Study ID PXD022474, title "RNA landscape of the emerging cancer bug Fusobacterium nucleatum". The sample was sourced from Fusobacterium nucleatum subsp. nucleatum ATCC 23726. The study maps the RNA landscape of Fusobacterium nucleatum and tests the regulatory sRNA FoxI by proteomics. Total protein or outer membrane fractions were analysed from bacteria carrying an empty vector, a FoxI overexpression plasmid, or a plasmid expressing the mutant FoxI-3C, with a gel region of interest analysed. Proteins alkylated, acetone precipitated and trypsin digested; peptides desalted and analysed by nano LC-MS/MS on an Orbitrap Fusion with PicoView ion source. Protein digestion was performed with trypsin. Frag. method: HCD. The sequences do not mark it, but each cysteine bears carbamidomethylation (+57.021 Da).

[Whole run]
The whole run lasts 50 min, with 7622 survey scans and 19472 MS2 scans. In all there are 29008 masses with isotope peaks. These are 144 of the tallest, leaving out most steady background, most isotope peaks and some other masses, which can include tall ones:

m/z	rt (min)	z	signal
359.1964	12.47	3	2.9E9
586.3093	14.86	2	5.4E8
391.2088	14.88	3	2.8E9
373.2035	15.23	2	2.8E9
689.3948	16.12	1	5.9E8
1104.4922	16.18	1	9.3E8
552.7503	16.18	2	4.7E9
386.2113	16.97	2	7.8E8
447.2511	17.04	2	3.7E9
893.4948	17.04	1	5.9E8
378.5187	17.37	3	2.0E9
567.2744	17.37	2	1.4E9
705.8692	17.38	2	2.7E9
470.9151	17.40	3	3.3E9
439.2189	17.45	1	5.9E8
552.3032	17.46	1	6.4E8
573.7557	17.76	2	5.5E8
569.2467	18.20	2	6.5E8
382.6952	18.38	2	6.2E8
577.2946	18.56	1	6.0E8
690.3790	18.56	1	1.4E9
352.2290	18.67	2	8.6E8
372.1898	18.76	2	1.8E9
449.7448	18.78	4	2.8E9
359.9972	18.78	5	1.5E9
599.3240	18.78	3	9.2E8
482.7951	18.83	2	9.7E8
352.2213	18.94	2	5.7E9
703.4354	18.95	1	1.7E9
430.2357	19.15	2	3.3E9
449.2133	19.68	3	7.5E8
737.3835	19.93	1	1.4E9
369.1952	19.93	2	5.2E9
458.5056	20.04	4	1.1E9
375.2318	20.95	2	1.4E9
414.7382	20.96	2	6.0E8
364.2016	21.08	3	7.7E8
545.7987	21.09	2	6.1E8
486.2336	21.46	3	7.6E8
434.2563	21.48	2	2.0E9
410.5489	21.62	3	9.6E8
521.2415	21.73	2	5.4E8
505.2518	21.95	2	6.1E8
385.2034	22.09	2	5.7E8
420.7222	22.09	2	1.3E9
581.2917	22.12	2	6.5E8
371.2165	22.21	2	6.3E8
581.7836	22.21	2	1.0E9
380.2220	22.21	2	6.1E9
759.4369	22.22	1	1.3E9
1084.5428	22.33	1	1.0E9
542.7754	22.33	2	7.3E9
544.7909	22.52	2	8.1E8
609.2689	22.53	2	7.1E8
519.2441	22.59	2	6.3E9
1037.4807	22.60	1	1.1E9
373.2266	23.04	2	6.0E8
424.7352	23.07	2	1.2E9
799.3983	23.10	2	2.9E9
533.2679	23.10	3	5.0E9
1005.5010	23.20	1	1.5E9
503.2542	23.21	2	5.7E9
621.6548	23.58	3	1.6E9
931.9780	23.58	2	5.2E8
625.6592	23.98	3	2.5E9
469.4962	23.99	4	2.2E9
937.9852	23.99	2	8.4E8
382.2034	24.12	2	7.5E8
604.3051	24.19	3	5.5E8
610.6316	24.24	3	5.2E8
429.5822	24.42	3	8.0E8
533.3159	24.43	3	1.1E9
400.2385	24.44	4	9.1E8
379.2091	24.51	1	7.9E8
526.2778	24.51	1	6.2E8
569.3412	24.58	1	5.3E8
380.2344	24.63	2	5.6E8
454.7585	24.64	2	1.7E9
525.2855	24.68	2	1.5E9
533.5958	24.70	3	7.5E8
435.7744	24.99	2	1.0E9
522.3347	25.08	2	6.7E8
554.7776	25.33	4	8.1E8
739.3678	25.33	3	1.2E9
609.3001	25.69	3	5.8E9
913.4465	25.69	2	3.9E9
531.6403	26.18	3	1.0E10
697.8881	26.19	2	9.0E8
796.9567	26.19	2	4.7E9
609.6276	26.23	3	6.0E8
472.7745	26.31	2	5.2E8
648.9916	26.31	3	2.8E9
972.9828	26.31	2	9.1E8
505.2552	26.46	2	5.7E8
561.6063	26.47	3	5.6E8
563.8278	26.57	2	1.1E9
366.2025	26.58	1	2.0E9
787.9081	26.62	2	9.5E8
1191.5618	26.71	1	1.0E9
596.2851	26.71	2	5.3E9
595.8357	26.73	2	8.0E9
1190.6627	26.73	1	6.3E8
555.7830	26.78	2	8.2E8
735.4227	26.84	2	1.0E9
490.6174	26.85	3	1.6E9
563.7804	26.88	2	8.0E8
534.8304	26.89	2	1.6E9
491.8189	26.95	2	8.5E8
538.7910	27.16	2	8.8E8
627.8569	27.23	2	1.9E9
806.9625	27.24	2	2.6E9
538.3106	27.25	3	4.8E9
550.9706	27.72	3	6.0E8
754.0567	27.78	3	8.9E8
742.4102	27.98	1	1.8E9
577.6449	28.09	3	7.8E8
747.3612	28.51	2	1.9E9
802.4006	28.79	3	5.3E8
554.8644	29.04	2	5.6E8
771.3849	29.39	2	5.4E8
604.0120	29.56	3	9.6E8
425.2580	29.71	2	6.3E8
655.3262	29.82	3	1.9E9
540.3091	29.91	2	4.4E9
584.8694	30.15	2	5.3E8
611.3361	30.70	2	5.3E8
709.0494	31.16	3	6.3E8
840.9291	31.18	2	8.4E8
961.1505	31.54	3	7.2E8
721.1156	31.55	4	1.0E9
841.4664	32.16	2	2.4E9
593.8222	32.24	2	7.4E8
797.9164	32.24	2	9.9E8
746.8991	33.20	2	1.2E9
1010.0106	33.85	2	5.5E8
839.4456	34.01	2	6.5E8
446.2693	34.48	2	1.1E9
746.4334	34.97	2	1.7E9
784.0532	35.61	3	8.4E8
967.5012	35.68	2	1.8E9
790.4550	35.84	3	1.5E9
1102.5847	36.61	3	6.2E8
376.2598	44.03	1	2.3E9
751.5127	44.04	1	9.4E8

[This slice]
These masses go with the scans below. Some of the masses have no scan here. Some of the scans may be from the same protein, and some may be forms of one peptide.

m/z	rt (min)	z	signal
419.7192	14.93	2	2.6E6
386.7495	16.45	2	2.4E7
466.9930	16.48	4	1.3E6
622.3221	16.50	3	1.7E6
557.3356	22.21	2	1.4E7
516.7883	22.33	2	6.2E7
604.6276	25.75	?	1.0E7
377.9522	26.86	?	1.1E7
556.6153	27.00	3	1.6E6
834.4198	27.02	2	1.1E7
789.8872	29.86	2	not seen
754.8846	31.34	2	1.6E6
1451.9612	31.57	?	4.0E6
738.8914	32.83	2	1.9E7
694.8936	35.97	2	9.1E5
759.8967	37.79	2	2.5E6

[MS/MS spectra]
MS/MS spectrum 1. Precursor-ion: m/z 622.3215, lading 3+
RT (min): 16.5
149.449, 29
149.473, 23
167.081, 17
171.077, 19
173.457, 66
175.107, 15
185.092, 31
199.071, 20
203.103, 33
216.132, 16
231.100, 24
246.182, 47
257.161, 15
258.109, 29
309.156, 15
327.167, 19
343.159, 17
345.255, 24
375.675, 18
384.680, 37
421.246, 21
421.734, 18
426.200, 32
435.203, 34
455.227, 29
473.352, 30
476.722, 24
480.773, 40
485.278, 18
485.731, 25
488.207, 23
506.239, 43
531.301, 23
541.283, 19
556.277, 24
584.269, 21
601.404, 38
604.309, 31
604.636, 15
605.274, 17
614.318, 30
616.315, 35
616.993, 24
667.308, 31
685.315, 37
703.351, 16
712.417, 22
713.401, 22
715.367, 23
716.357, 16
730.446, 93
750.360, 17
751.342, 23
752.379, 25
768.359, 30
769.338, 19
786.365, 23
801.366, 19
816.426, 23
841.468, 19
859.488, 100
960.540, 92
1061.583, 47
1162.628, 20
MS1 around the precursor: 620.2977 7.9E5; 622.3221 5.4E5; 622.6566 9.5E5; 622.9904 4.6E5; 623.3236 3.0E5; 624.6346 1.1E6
Best candidate: ESKQETTTTEEQKVVK (confident)
Source protein: Efflux transporter, RND family, MFP subunit (HMPREF0397_1743, D5REV8)
Peaks accounted for: 175.11 -> internal-TT-CO, 185.09 -> internal-TT-H2O, 199.07 -> b(2)-H2O, 203.10 -> internal-TT, 231.10 -> internal-ET, 246.18 -> y(2), 257.16 -> internal-KQ, 258.11 -> internal-QE, 327.17 -> b(3)-H2O, 343.16 -> b(6)-H2O 2+, 345.26 -> y(3), 421.25 -> y(7)-H2O 2+, 421.73 -> y(7)-NH3 2+, 455.23 -> b(4)-H2O, 473.35 -> y(4), 480.77 -> y(8) 2+, 531.30 -> y(9) 2+, 584.27 -> b(5)-H2O, 601.40 -> y(5), 616.32 -> p-H2O 3+, 685.32 -> b(6)-H2O, 730.45 -> y(6), 752.38 -> y(13)-NH3 2+, 786.37 -> b(7)-H2O, 816.43 -> y(14)-NH3 2+, 841.47 -> y(7)-H2O, 859.49 -> y(7), 960.54 -> y(8), 1061.58 -> y(9), 1162.63 -> y(10)

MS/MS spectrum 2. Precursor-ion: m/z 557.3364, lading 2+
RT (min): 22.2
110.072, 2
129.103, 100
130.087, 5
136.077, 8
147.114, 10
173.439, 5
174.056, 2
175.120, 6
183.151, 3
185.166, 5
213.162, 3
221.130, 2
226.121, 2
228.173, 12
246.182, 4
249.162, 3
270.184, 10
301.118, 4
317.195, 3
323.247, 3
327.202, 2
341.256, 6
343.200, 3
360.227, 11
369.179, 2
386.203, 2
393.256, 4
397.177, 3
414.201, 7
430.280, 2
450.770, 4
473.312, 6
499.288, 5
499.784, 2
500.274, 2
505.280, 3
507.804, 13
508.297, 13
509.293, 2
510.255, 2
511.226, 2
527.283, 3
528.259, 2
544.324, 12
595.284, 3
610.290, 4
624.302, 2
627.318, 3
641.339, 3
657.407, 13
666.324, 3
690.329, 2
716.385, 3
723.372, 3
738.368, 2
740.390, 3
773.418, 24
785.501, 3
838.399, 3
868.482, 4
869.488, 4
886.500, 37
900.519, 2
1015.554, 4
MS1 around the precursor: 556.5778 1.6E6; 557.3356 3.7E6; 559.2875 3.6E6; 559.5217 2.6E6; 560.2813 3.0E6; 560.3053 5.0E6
Best candidate: VKLGNEINVK (confident)
Source protein: Efflux transporter, RND family, MFP subunit (HMPREF0397_1743, D5REV8)
Peaks accounted for: 129.10 -> y(1)-H2O, 130.09 -> y(1)-NH3, 147.11 -> y(1), 228.17 -> b(2), 246.18 -> y(2), 301.12 -> internal-GNE, 323.25 -> b(3)-H2O, 327.20 -> internal-INV, 341.26 -> b(3), 343.20 -> y(3)-NH3, 360.23 -> y(3), 414.20 -> internal-LGNE, 473.31 -> y(4), 499.29 -> y(9)-NH3 2+, 507.80 -> y(9) 2+, 716.39 -> y(6), 773.42 -> y(7), 868.48 -> b(8), 869.49 -> y(8)-NH3, 886.50 -> y(8)

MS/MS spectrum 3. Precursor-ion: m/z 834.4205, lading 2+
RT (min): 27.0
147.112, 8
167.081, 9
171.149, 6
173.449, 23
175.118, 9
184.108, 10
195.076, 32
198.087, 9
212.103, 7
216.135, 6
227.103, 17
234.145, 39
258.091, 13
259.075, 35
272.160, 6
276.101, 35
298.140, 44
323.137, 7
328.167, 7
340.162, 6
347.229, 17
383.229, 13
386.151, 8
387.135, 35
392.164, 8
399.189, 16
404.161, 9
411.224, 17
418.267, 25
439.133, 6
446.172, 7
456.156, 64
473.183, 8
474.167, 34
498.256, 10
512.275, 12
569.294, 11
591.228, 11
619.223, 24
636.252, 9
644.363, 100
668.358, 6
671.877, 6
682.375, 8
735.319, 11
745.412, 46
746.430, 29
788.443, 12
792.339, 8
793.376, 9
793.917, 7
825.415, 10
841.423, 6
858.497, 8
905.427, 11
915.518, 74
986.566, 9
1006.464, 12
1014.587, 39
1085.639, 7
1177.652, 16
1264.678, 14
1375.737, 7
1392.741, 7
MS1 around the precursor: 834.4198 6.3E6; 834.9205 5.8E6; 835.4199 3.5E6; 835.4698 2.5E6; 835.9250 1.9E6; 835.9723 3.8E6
Best candidate: QM[Oxidation]QSYVGITPEAISK (confident)
Source protein: Efflux transporter, RND family, MFP subunit (HMPREF0397_1743, D5REV8)
Peaks accounted for: 147.11 -> y(1), 212.10 -> b(2)-CH4SO, 216.14 -> y(2)-H2O, 227.10 -> internal-PE, 234.15 -> y(2), 258.09 -> b(2)-H2O, 259.08 -> b(2)-NH3, 272.16 -> internal-GIT, 276.10 -> b(2), 298.14 -> internal-PEA, 340.16 -> b(3)-CH4SO, 347.23 -> y(3), 386.15 -> b(3)-H2O, 387.14 -> b(3)-NH3, 399.19 -> internal-TPEA, 404.16 -> b(3), 411.22 -> internal-PEAI, 418.27 -> y(4), 473.18 -> b(4)-H2O, 474.17 -> b(4)-NH3, 498.26 -> internal-PEAIS, 636.25 -> b(5)-H2O, 644.36 -> y(6), 735.32 -> b(6)-H2O, 745.41 -> y(7), 792.34 -> b(7)-H2O, 825.42 -> p-H2O 2+, 858.50 -> y(8), 905.43 -> b(8)-H2O, 915.52 -> y(9), 1006.46 -> b(9)-H2O, 1014.59 -> y(10), 1177.65 -> y(11), 1264.68 -> y(12), 1392.74 -> y(13)

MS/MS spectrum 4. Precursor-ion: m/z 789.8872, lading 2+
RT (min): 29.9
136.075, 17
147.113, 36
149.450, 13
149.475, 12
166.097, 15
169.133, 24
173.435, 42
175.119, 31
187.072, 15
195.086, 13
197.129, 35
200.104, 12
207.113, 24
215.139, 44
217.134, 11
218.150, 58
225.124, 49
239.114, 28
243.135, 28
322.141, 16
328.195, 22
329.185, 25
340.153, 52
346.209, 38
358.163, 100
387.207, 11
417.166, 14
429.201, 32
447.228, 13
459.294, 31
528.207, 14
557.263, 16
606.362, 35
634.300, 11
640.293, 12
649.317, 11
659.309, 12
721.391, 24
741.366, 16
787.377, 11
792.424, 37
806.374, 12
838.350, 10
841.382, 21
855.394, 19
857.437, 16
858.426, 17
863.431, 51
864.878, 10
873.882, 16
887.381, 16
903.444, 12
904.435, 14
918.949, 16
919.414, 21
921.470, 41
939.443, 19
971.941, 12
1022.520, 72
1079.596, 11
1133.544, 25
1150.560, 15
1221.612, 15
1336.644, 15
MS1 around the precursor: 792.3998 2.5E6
Best candidate: [Acetyl]-LSDAQTEADFLQAK (fairly confident)
Source protein: Efflux transporter, RND family, MFP subunit (HMPREF0397_1743, D5REV8)
Peaks accounted for: 147.11 -> y(1), 187.07 -> internal-DA, 200.10 -> internal-AQ, 215.14 -> a(2), 218.15 -> y(2), 225.12 -> b(2)-H2O, 243.14 -> b(2), 329.19 -> y(3)-NH3, 340.15 -> b(3)-H2O, 346.21 -> y(3), 358.16 -> b(3), 417.17 -> internal-TEAD, 429.20 -> b(4), 447.23 -> internal-ADFL, 459.29 -> y(4), 557.26 -> b(5), 606.36 -> y(5), 640.29 -> b(6)-H2O, 721.39 -> y(6), 792.42 -> y(7), 904.44 -> y(8)-NH3, 921.47 -> y(8), 1022.52 -> y(9), 1133.54 -> y(10)-NH3, 1221.61 -> y(11), 1336.64 -> y(12)

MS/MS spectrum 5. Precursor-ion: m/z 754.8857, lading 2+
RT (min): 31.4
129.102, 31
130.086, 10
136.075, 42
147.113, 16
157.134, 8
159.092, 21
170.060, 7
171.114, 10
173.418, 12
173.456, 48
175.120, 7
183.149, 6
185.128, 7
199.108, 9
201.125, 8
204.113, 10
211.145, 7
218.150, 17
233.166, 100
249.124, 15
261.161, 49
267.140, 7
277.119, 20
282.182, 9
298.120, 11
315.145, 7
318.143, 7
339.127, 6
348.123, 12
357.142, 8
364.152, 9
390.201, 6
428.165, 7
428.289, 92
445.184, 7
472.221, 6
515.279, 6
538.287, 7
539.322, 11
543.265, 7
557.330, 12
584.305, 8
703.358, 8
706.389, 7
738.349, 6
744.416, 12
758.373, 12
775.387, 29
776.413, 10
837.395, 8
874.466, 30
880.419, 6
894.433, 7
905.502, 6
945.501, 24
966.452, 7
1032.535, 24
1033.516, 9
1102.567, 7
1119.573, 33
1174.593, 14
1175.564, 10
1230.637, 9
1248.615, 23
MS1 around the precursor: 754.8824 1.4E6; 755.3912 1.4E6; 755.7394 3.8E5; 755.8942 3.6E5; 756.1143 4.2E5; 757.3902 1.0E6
Best candidate: LFESSAVW[Dioxidation]EPLAK (fairly confident)
Source protein: Efflux transporter, RND family, MFP subunit (HMPREF0397_1743, D5REV8)
Peaks accounted for: 129.10 -> y(1)-H2O, 130.09 -> y(1)-NH3, 147.11 -> y(1), 157.13 -> internal-LA-CO, 159.09 -> Imm-W, 171.11 -> internal-AV, 183.15 -> internal-PL-CO, 185.13 -> internal-LA, 201.13 -> y(2)-NH3, 211.15 -> internal-PL, 218.15 -> y(2), 233.17 -> a(2), 249.12 -> internal-FE-CO, 261.16 -> b(2), 277.12 -> internal-FE, 282.18 -> internal-PLA, 318.14 -> internal-VW[Dioxidation], 364.15 -> internal-FES, 390.20 -> b(3), 428.29 -> y(4), 539.32 -> y(5)-H2O, 557.33 -> y(5), 758.37 -> y(6)-NH3, 775.39 -> y(6), 874.47 -> y(7), 945.50 -> y(8), 1032.54 -> y(9), 1119.57 -> y(10), 1248.62 -> y(11)

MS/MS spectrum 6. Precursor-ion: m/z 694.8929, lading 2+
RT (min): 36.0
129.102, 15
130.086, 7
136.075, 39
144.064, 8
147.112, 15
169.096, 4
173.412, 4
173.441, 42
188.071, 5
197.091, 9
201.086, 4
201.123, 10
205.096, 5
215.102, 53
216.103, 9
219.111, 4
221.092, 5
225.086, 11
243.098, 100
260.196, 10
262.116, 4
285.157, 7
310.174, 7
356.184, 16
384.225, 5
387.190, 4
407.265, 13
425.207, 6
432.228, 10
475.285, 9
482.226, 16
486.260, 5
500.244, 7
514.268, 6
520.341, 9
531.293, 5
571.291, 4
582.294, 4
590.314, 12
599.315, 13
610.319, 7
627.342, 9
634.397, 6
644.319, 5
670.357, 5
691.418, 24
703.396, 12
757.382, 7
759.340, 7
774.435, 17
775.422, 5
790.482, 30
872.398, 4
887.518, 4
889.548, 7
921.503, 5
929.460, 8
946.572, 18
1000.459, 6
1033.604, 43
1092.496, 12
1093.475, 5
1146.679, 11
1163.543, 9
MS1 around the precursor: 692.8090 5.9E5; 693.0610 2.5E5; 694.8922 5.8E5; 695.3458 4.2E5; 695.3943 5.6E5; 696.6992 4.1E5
Best candidate: [Acetyl]-AEISGVVGNLFIK (fairly confident)
Source protein: Efflux transporter, RND family, MFP subunit (HMPREF0397_1743, D5REV8)
Peaks accounted for: 129.10 -> y(1)-H2O, 130.09 -> y(1)-NH3, 147.11 -> y(1), 201.12 -> internal-IS, 215.10 -> a(2), 216.10 -> a(2) isotope, 225.09 -> b(2)-H2O, 243.10 -> b(2), 260.20 -> y(2), 285.16 -> internal-GNL, 356.18 -> b(3), 384.23 -> internal-VGNL, 387.19 -> internal-EISG, 407.27 -> y(3), 425.21 -> b(4)-H2O, 482.23 -> b(5)-H2O, 500.24 -> b(5), 520.34 -> y(4), 599.32 -> b(6), 634.40 -> y(5), 691.42 -> y(6), 790.48 -> y(7), 889.55 -> y(8), 946.57 -> y(9), 1033.60 -> y(10), 1146.68 -> y(11)

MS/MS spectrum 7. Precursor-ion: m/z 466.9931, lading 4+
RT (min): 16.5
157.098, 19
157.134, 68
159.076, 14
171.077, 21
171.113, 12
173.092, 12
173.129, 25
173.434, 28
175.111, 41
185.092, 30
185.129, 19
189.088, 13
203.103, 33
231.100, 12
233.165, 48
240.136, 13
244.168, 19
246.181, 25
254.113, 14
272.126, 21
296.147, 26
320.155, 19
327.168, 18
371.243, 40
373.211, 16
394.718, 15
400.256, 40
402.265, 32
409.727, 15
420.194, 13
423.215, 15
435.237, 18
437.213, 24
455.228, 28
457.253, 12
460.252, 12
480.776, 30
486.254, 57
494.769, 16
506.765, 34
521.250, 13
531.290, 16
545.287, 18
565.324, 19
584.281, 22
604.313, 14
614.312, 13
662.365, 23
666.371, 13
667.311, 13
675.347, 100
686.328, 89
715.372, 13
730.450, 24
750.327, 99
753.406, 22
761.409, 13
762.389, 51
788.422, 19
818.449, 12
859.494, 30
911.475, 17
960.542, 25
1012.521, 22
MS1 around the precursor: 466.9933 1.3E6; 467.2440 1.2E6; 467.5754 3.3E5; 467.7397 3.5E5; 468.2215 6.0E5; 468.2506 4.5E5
The same neutral mass as scan 1, in a different charge state and at about the same time. The peaks in common include scan 1's y(2), y(6), y(7), y(8), y(8) 2+ and y(9) 2+.
Best candidate: ESKQETTTTEEQKVVK (fairly confident)
Source protein: Efflux transporter, RND family, MFP subunit (HMPREF0397_1743, D5REV8)
Peaks accounted for: 173.09 -> b(3) 2+, 173.13 -> y(3) 2+, 189.09 -> a(2), 246.18 -> y(2), 327.17 -> b(3)-H2O, 455.23 -> b(4)-H2O, 480.78 -> y(8) 2+, 531.29 -> y(9) 2+, 730.45 -> y(6), 859.49 -> y(7), 960.54 -> y(8)

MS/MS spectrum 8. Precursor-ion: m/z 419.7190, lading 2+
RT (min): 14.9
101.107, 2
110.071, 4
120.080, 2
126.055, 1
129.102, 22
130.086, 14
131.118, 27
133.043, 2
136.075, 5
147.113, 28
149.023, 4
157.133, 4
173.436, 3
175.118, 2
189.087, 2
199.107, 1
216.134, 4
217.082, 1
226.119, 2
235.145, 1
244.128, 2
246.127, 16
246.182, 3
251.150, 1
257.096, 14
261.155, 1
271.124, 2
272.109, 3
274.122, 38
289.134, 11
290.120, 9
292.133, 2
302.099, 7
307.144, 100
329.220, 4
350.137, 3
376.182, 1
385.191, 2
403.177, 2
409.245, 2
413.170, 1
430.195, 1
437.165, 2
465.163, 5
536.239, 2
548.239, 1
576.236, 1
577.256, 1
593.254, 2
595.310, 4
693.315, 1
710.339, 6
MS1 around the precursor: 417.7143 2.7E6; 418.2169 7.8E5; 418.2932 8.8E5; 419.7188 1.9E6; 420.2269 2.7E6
Best candidate: KN[Deamidated]GEYVK (confident)
Source protein: Efflux transporter, RND family, MFP subunit (HMPREF0397_1743, D5REV8)
Peaks accounted for: 101.11 -> a(1), 129.10 -> y(1)-H2O, 130.09 -> y(1)-NH3, 136.08 -> Imm-Y, 147.11 -> y(1), 216.13 -> a(2), 226.12 -> b(2)-H2O, 244.13 -> b(2), 246.18 -> y(2), 302.10 -> internal-N[Deamidated]GE, 350.14 -> internal-GEY, 409.25 -> y(3), 413.17 -> b(4)-NH3, 430.20 -> b(4), 465.16 -> internal-N[Deamidated]GEY, 576.24 -> b(5)-NH3, 593.25 -> b(5), 595.31 -> y(5), 693.32 -> y(6)-NH3, 710.34 -> y(6)

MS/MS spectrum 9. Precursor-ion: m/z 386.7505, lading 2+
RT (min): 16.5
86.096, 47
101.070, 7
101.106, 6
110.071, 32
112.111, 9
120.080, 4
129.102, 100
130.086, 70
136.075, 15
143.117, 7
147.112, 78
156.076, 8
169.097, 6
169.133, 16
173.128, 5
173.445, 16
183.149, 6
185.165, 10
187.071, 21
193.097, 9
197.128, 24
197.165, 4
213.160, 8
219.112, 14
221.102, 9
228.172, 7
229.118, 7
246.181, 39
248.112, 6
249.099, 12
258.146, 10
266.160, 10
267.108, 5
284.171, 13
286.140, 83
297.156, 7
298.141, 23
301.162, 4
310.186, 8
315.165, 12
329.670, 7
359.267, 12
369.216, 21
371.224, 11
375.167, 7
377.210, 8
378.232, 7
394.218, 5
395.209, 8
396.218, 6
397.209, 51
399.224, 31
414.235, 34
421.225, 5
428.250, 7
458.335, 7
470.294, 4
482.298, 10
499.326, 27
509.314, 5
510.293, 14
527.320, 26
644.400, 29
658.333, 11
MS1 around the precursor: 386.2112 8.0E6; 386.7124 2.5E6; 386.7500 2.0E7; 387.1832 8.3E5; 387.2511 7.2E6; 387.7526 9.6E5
Best candidate: KGEVIVK (confident)
Source protein: Efflux transporter, RND family, MFP subunit (HMPREF0397_1743, D5REV8)
Peaks accounted for: 86.10 -> Imm-L/I, 101.11 -> a(1), 129.10 -> y(1)-H2O, 130.09 -> y(1)-NH3, 147.11 -> y(1), 169.10 -> b(2)-NH3, 185.17 -> internal-VI-CO, 187.07 -> internal-GE, 213.16 -> internal-VI, 228.17 -> y(2)-H2O, 229.12 -> internal-EV, 246.18 -> y(2), 286.14 -> internal-GEV, 297.16 -> b(3)-H2O, 298.14 -> b(3)-NH3, 315.17 -> b(3), 359.27 -> y(3), 397.21 -> b(4)-NH3, 399.22 -> internal-GEVI, 414.24 -> b(4), 458.34 -> y(4), 499.33 -> a(5), 509.31 -> b(5)-H2O, 510.29 -> b(5)-NH3, 527.32 -> b(5), 644.40 -> y(6)

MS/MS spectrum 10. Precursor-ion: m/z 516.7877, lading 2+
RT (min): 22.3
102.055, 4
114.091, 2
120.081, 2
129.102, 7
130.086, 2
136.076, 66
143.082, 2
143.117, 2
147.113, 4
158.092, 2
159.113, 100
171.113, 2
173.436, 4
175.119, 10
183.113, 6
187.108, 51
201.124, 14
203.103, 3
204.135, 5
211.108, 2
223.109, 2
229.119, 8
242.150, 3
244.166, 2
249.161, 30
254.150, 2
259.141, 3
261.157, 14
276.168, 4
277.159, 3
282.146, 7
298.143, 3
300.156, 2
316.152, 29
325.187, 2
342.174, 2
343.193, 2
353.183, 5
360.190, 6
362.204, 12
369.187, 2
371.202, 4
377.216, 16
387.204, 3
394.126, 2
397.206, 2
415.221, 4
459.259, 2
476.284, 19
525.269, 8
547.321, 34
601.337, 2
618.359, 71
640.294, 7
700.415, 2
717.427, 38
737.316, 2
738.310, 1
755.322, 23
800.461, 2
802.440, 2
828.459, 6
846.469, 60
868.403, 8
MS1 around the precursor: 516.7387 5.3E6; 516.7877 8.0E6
Best candidate: SVEVAAVTTR (confident)
Source protein: Efflux transporter, RND family, MFP subunit (HMPREF0397_1743, D5REV8)
Peaks accounted for: 102.06 -> Imm-E, 143.08 -> internal-AA, 143.12 -> internal-VA-CO, 158.09 -> y(1)-NH3, 159.11 -> a(2), 171.11 -> internal-VA, 175.12 -> y(1), 183.11 -> internal-VT-H2O, 187.11 -> b(2), 201.12 -> internal-VT, 203.10 -> internal-TT, 211.11 -> internal-VE-H2O, 229.12 -> internal-VE, 242.15 -> internal-VAA, 259.14 -> y(2)-NH3, 276.17 -> y(2), 282.15 -> internal-EVA-H2O, 298.14 -> b(3)-H2O, 300.16 -> internal-EVA, 316.15 -> b(3), 360.19 -> y(3)-NH3, 377.22 -> y(3), 397.21 -> b(4)-H2O, 415.22 -> b(4), 459.26 -> y(4)-NH3, 476.28 -> y(4), 547.32 -> y(5), 601.34 -> y(6)-NH3, 618.36 -> y(6), 717.43 -> y(7), 828.46 -> y(8)-H2O, 846.47 -> y(8)
Probably mixed in: YLDDYTGGK [z=2] - 147.11 -> y(1), 204.14 -> y(2), 261.16 -> y(3), 362.20 -> y(4), 525.27 -> y(5), 640.29 -> y(6), 755.32 -> y(7), 868.40 -> y(8)

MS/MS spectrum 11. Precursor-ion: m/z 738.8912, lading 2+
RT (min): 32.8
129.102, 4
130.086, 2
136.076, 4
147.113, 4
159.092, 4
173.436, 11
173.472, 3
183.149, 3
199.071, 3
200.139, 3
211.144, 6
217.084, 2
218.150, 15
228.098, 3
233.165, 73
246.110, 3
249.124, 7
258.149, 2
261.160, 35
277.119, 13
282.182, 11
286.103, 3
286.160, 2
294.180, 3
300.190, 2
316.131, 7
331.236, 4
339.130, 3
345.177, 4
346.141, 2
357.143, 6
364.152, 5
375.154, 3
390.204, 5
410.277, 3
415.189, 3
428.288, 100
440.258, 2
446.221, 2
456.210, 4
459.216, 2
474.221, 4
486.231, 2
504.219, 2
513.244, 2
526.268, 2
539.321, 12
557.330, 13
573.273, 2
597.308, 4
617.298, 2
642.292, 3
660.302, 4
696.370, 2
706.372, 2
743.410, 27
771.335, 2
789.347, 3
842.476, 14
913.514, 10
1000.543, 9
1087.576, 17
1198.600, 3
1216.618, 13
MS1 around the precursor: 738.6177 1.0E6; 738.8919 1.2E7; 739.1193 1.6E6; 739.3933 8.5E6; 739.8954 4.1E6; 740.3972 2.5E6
Relative to scan 5, the neutral mass is about 31.99 Da lighter. Shared peaks include scan 5's b(2), b(3), y(1), y(2), y(4) and y(5). Moved by the same mass: scan 5's y(6) to 743.41, y(7) to 842.48, y(8) to 913.51, y(9) to 1000.54, y(10) to 1087.58.
Best candidate: LFESSAVWEPLAK (confident)
Source protein: Efflux transporter, RND family, MFP subunit (HMPREF0397_1743, D5REV8)
Peaks accounted for: 129.10 -> y(1)-H2O, 130.09 -> y(1)-NH3, 147.11 -> y(1), 159.09 -> Imm-W, 183.15 -> internal-PL-CO, 199.07 -> internal-ES-H2O, 200.14 -> y(2)-H2O, 211.14 -> internal-PL, 217.08 -> internal-ES, 218.15 -> y(2), 228.10 -> internal-SSA-H2O, 233.17 -> a(2), 246.11 -> internal-SSA, 249.12 -> internal-FE-CO, 261.16 -> b(2), 277.12 -> internal-FE, 282.18 -> internal-PLA, 316.13 -> internal-WE, 331.24 -> y(3), 345.18 -> internal-SSAV, 346.14 -> internal-FES-H2O, 364.15 -> internal-FES, 375.15 -> internal-ESSA, 390.20 -> b(3), 410.28 -> y(4)-H2O, 428.29 -> y(4), 526.27 -> internal-WEPL, 539.32 -> y(5)-H2O, 557.33 -> y(5), 617.30 -> b(6)-H2O, 743.41 -> y(6), 842.48 -> y(7), 913.51 -> y(8), 1000.54 -> y(9), 1087.58 -> y(10), 1198.60 -> y(11)-H2O, 1216.62 -> y(11)

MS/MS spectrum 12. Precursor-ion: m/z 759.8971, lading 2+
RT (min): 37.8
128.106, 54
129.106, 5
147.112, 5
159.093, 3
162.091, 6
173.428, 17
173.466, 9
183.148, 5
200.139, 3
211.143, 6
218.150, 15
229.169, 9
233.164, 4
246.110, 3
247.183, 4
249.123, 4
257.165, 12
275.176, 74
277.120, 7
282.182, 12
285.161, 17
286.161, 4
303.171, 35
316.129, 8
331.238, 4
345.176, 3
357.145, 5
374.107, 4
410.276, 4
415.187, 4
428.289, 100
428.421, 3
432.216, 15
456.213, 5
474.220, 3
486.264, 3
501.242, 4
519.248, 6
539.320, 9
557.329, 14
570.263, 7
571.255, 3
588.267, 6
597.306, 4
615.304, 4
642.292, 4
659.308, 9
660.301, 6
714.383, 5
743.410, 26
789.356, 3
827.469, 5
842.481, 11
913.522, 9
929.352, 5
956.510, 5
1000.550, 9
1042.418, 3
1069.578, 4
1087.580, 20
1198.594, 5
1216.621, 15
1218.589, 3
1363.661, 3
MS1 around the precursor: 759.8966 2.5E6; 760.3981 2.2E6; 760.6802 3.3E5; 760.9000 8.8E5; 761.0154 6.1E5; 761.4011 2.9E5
Compared with scan 11, the neutral mass is about 42.01 Da heavier. Shared peaks include scan 11's y(4), y(5), y(6), y(7), y(8), y(9), y(10) and y(11). Moved by the same mass: scan 11's b(2) to 303.17, b(3) to 432.22.
Best candidate: [Acetyl]-LFESSAVWEPLAK (leaning)
Source protein: Efflux transporter, RND family, MFP subunit (HMPREF0397_1743, D5REV8), if the peptide is right
Peaks accounted for: 128.11 -> a(1), 147.11 -> y(1), 159.09 -> Imm-W, 183.15 -> internal-PL-CO, 200.14 -> y(2)-H2O, 211.14 -> internal-PL, 218.15 -> y(2), 246.11 -> internal-SSA, 249.12 -> internal-FE-CO, 275.18 -> a(2), 277.12 -> internal-FE, 282.18 -> internal-PLA, 285.16 -> b(2)-H2O, 303.17 -> b(2), 316.13 -> internal-WE, 331.24 -> y(3), 345.18 -> internal-SSAV, 410.28 -> y(4)-H2O, 428.29 -> y(4), 432.22 -> b(3), 501.24 -> b(4)-H2O, 519.25 -> b(4), 539.32 -> y(5)-H2O, 557.33 -> y(5), 588.27 -> b(5)-H2O, 659.31 -> b(6)-H2O, 743.41 -> y(6), 842.48 -> y(7), 913.52 -> y(8), 1000.55 -> y(9), 1069.58 -> y(10)-H2O, 1087.58 -> y(10), 1216.62 -> y(11)

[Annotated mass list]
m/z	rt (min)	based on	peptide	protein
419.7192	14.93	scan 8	KN[Deamidated]GEYVK	Efflux transporter, RND family, MFP subunit (D5REV8)
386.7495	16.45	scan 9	KGEVIVK	Efflux transporter, RND family, MFP subunit (D5REV8)
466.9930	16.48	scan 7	ESKQETTTTEEQKVVK	Efflux transporter, RND family, MFP subunit (D5REV8)
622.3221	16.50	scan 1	ESKQETTTTEEQKVVK	Efflux transporter, RND family, MFP subunit (D5REV8)
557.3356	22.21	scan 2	VKLGNEINVK	Efflux transporter, RND family, MFP subunit (D5REV8)
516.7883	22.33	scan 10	SVEVAAVTTR	Efflux transporter, RND family, MFP subunit (D5REV8)
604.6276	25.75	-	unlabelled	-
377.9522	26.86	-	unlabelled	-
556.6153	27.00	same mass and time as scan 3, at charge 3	QM[Oxidation]QSYVGITPEAISK	Efflux transporter, RND family, MFP subunit (D5REV8)
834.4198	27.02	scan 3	QM[Oxidation]QSYVGITPEAISK	Efflux transporter, RND family, MFP subunit (D5REV8)
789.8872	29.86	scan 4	[Acetyl]-LSDAQTEADFLQAK	Efflux transporter, RND family, MFP subunit (D5REV8)
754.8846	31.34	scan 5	LFESSAVW[Dioxidation]EPLAK	Efflux transporter, RND family, MFP subunit (D5REV8)
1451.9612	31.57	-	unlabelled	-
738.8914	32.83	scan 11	LFESSAVWEPLAK	Efflux transporter, RND family, MFP subunit (D5REV8)
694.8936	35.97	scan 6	[Acetyl]-AEISGVVGNLFIK	Efflux transporter, RND family, MFP subunit (D5REV8)
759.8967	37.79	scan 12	[Acetyl]-LFESSAVWEPLAK (uncertain)	Efflux transporter, RND family, MFP subunit (D5REV8), if the peptide is right

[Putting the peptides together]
- Scans 1, 2, 3, 4, 5, 6, 7, 8, 9, 10 and 11: 9 peptides of Efflux transporter, RND family, MFP subunit (HMPREF0397_1743, D5REV8). These scans cover residues 29-54, 59-71, 88-115, 184-196 and 215-239 of its 370 residues. Scan 12 may belong here too.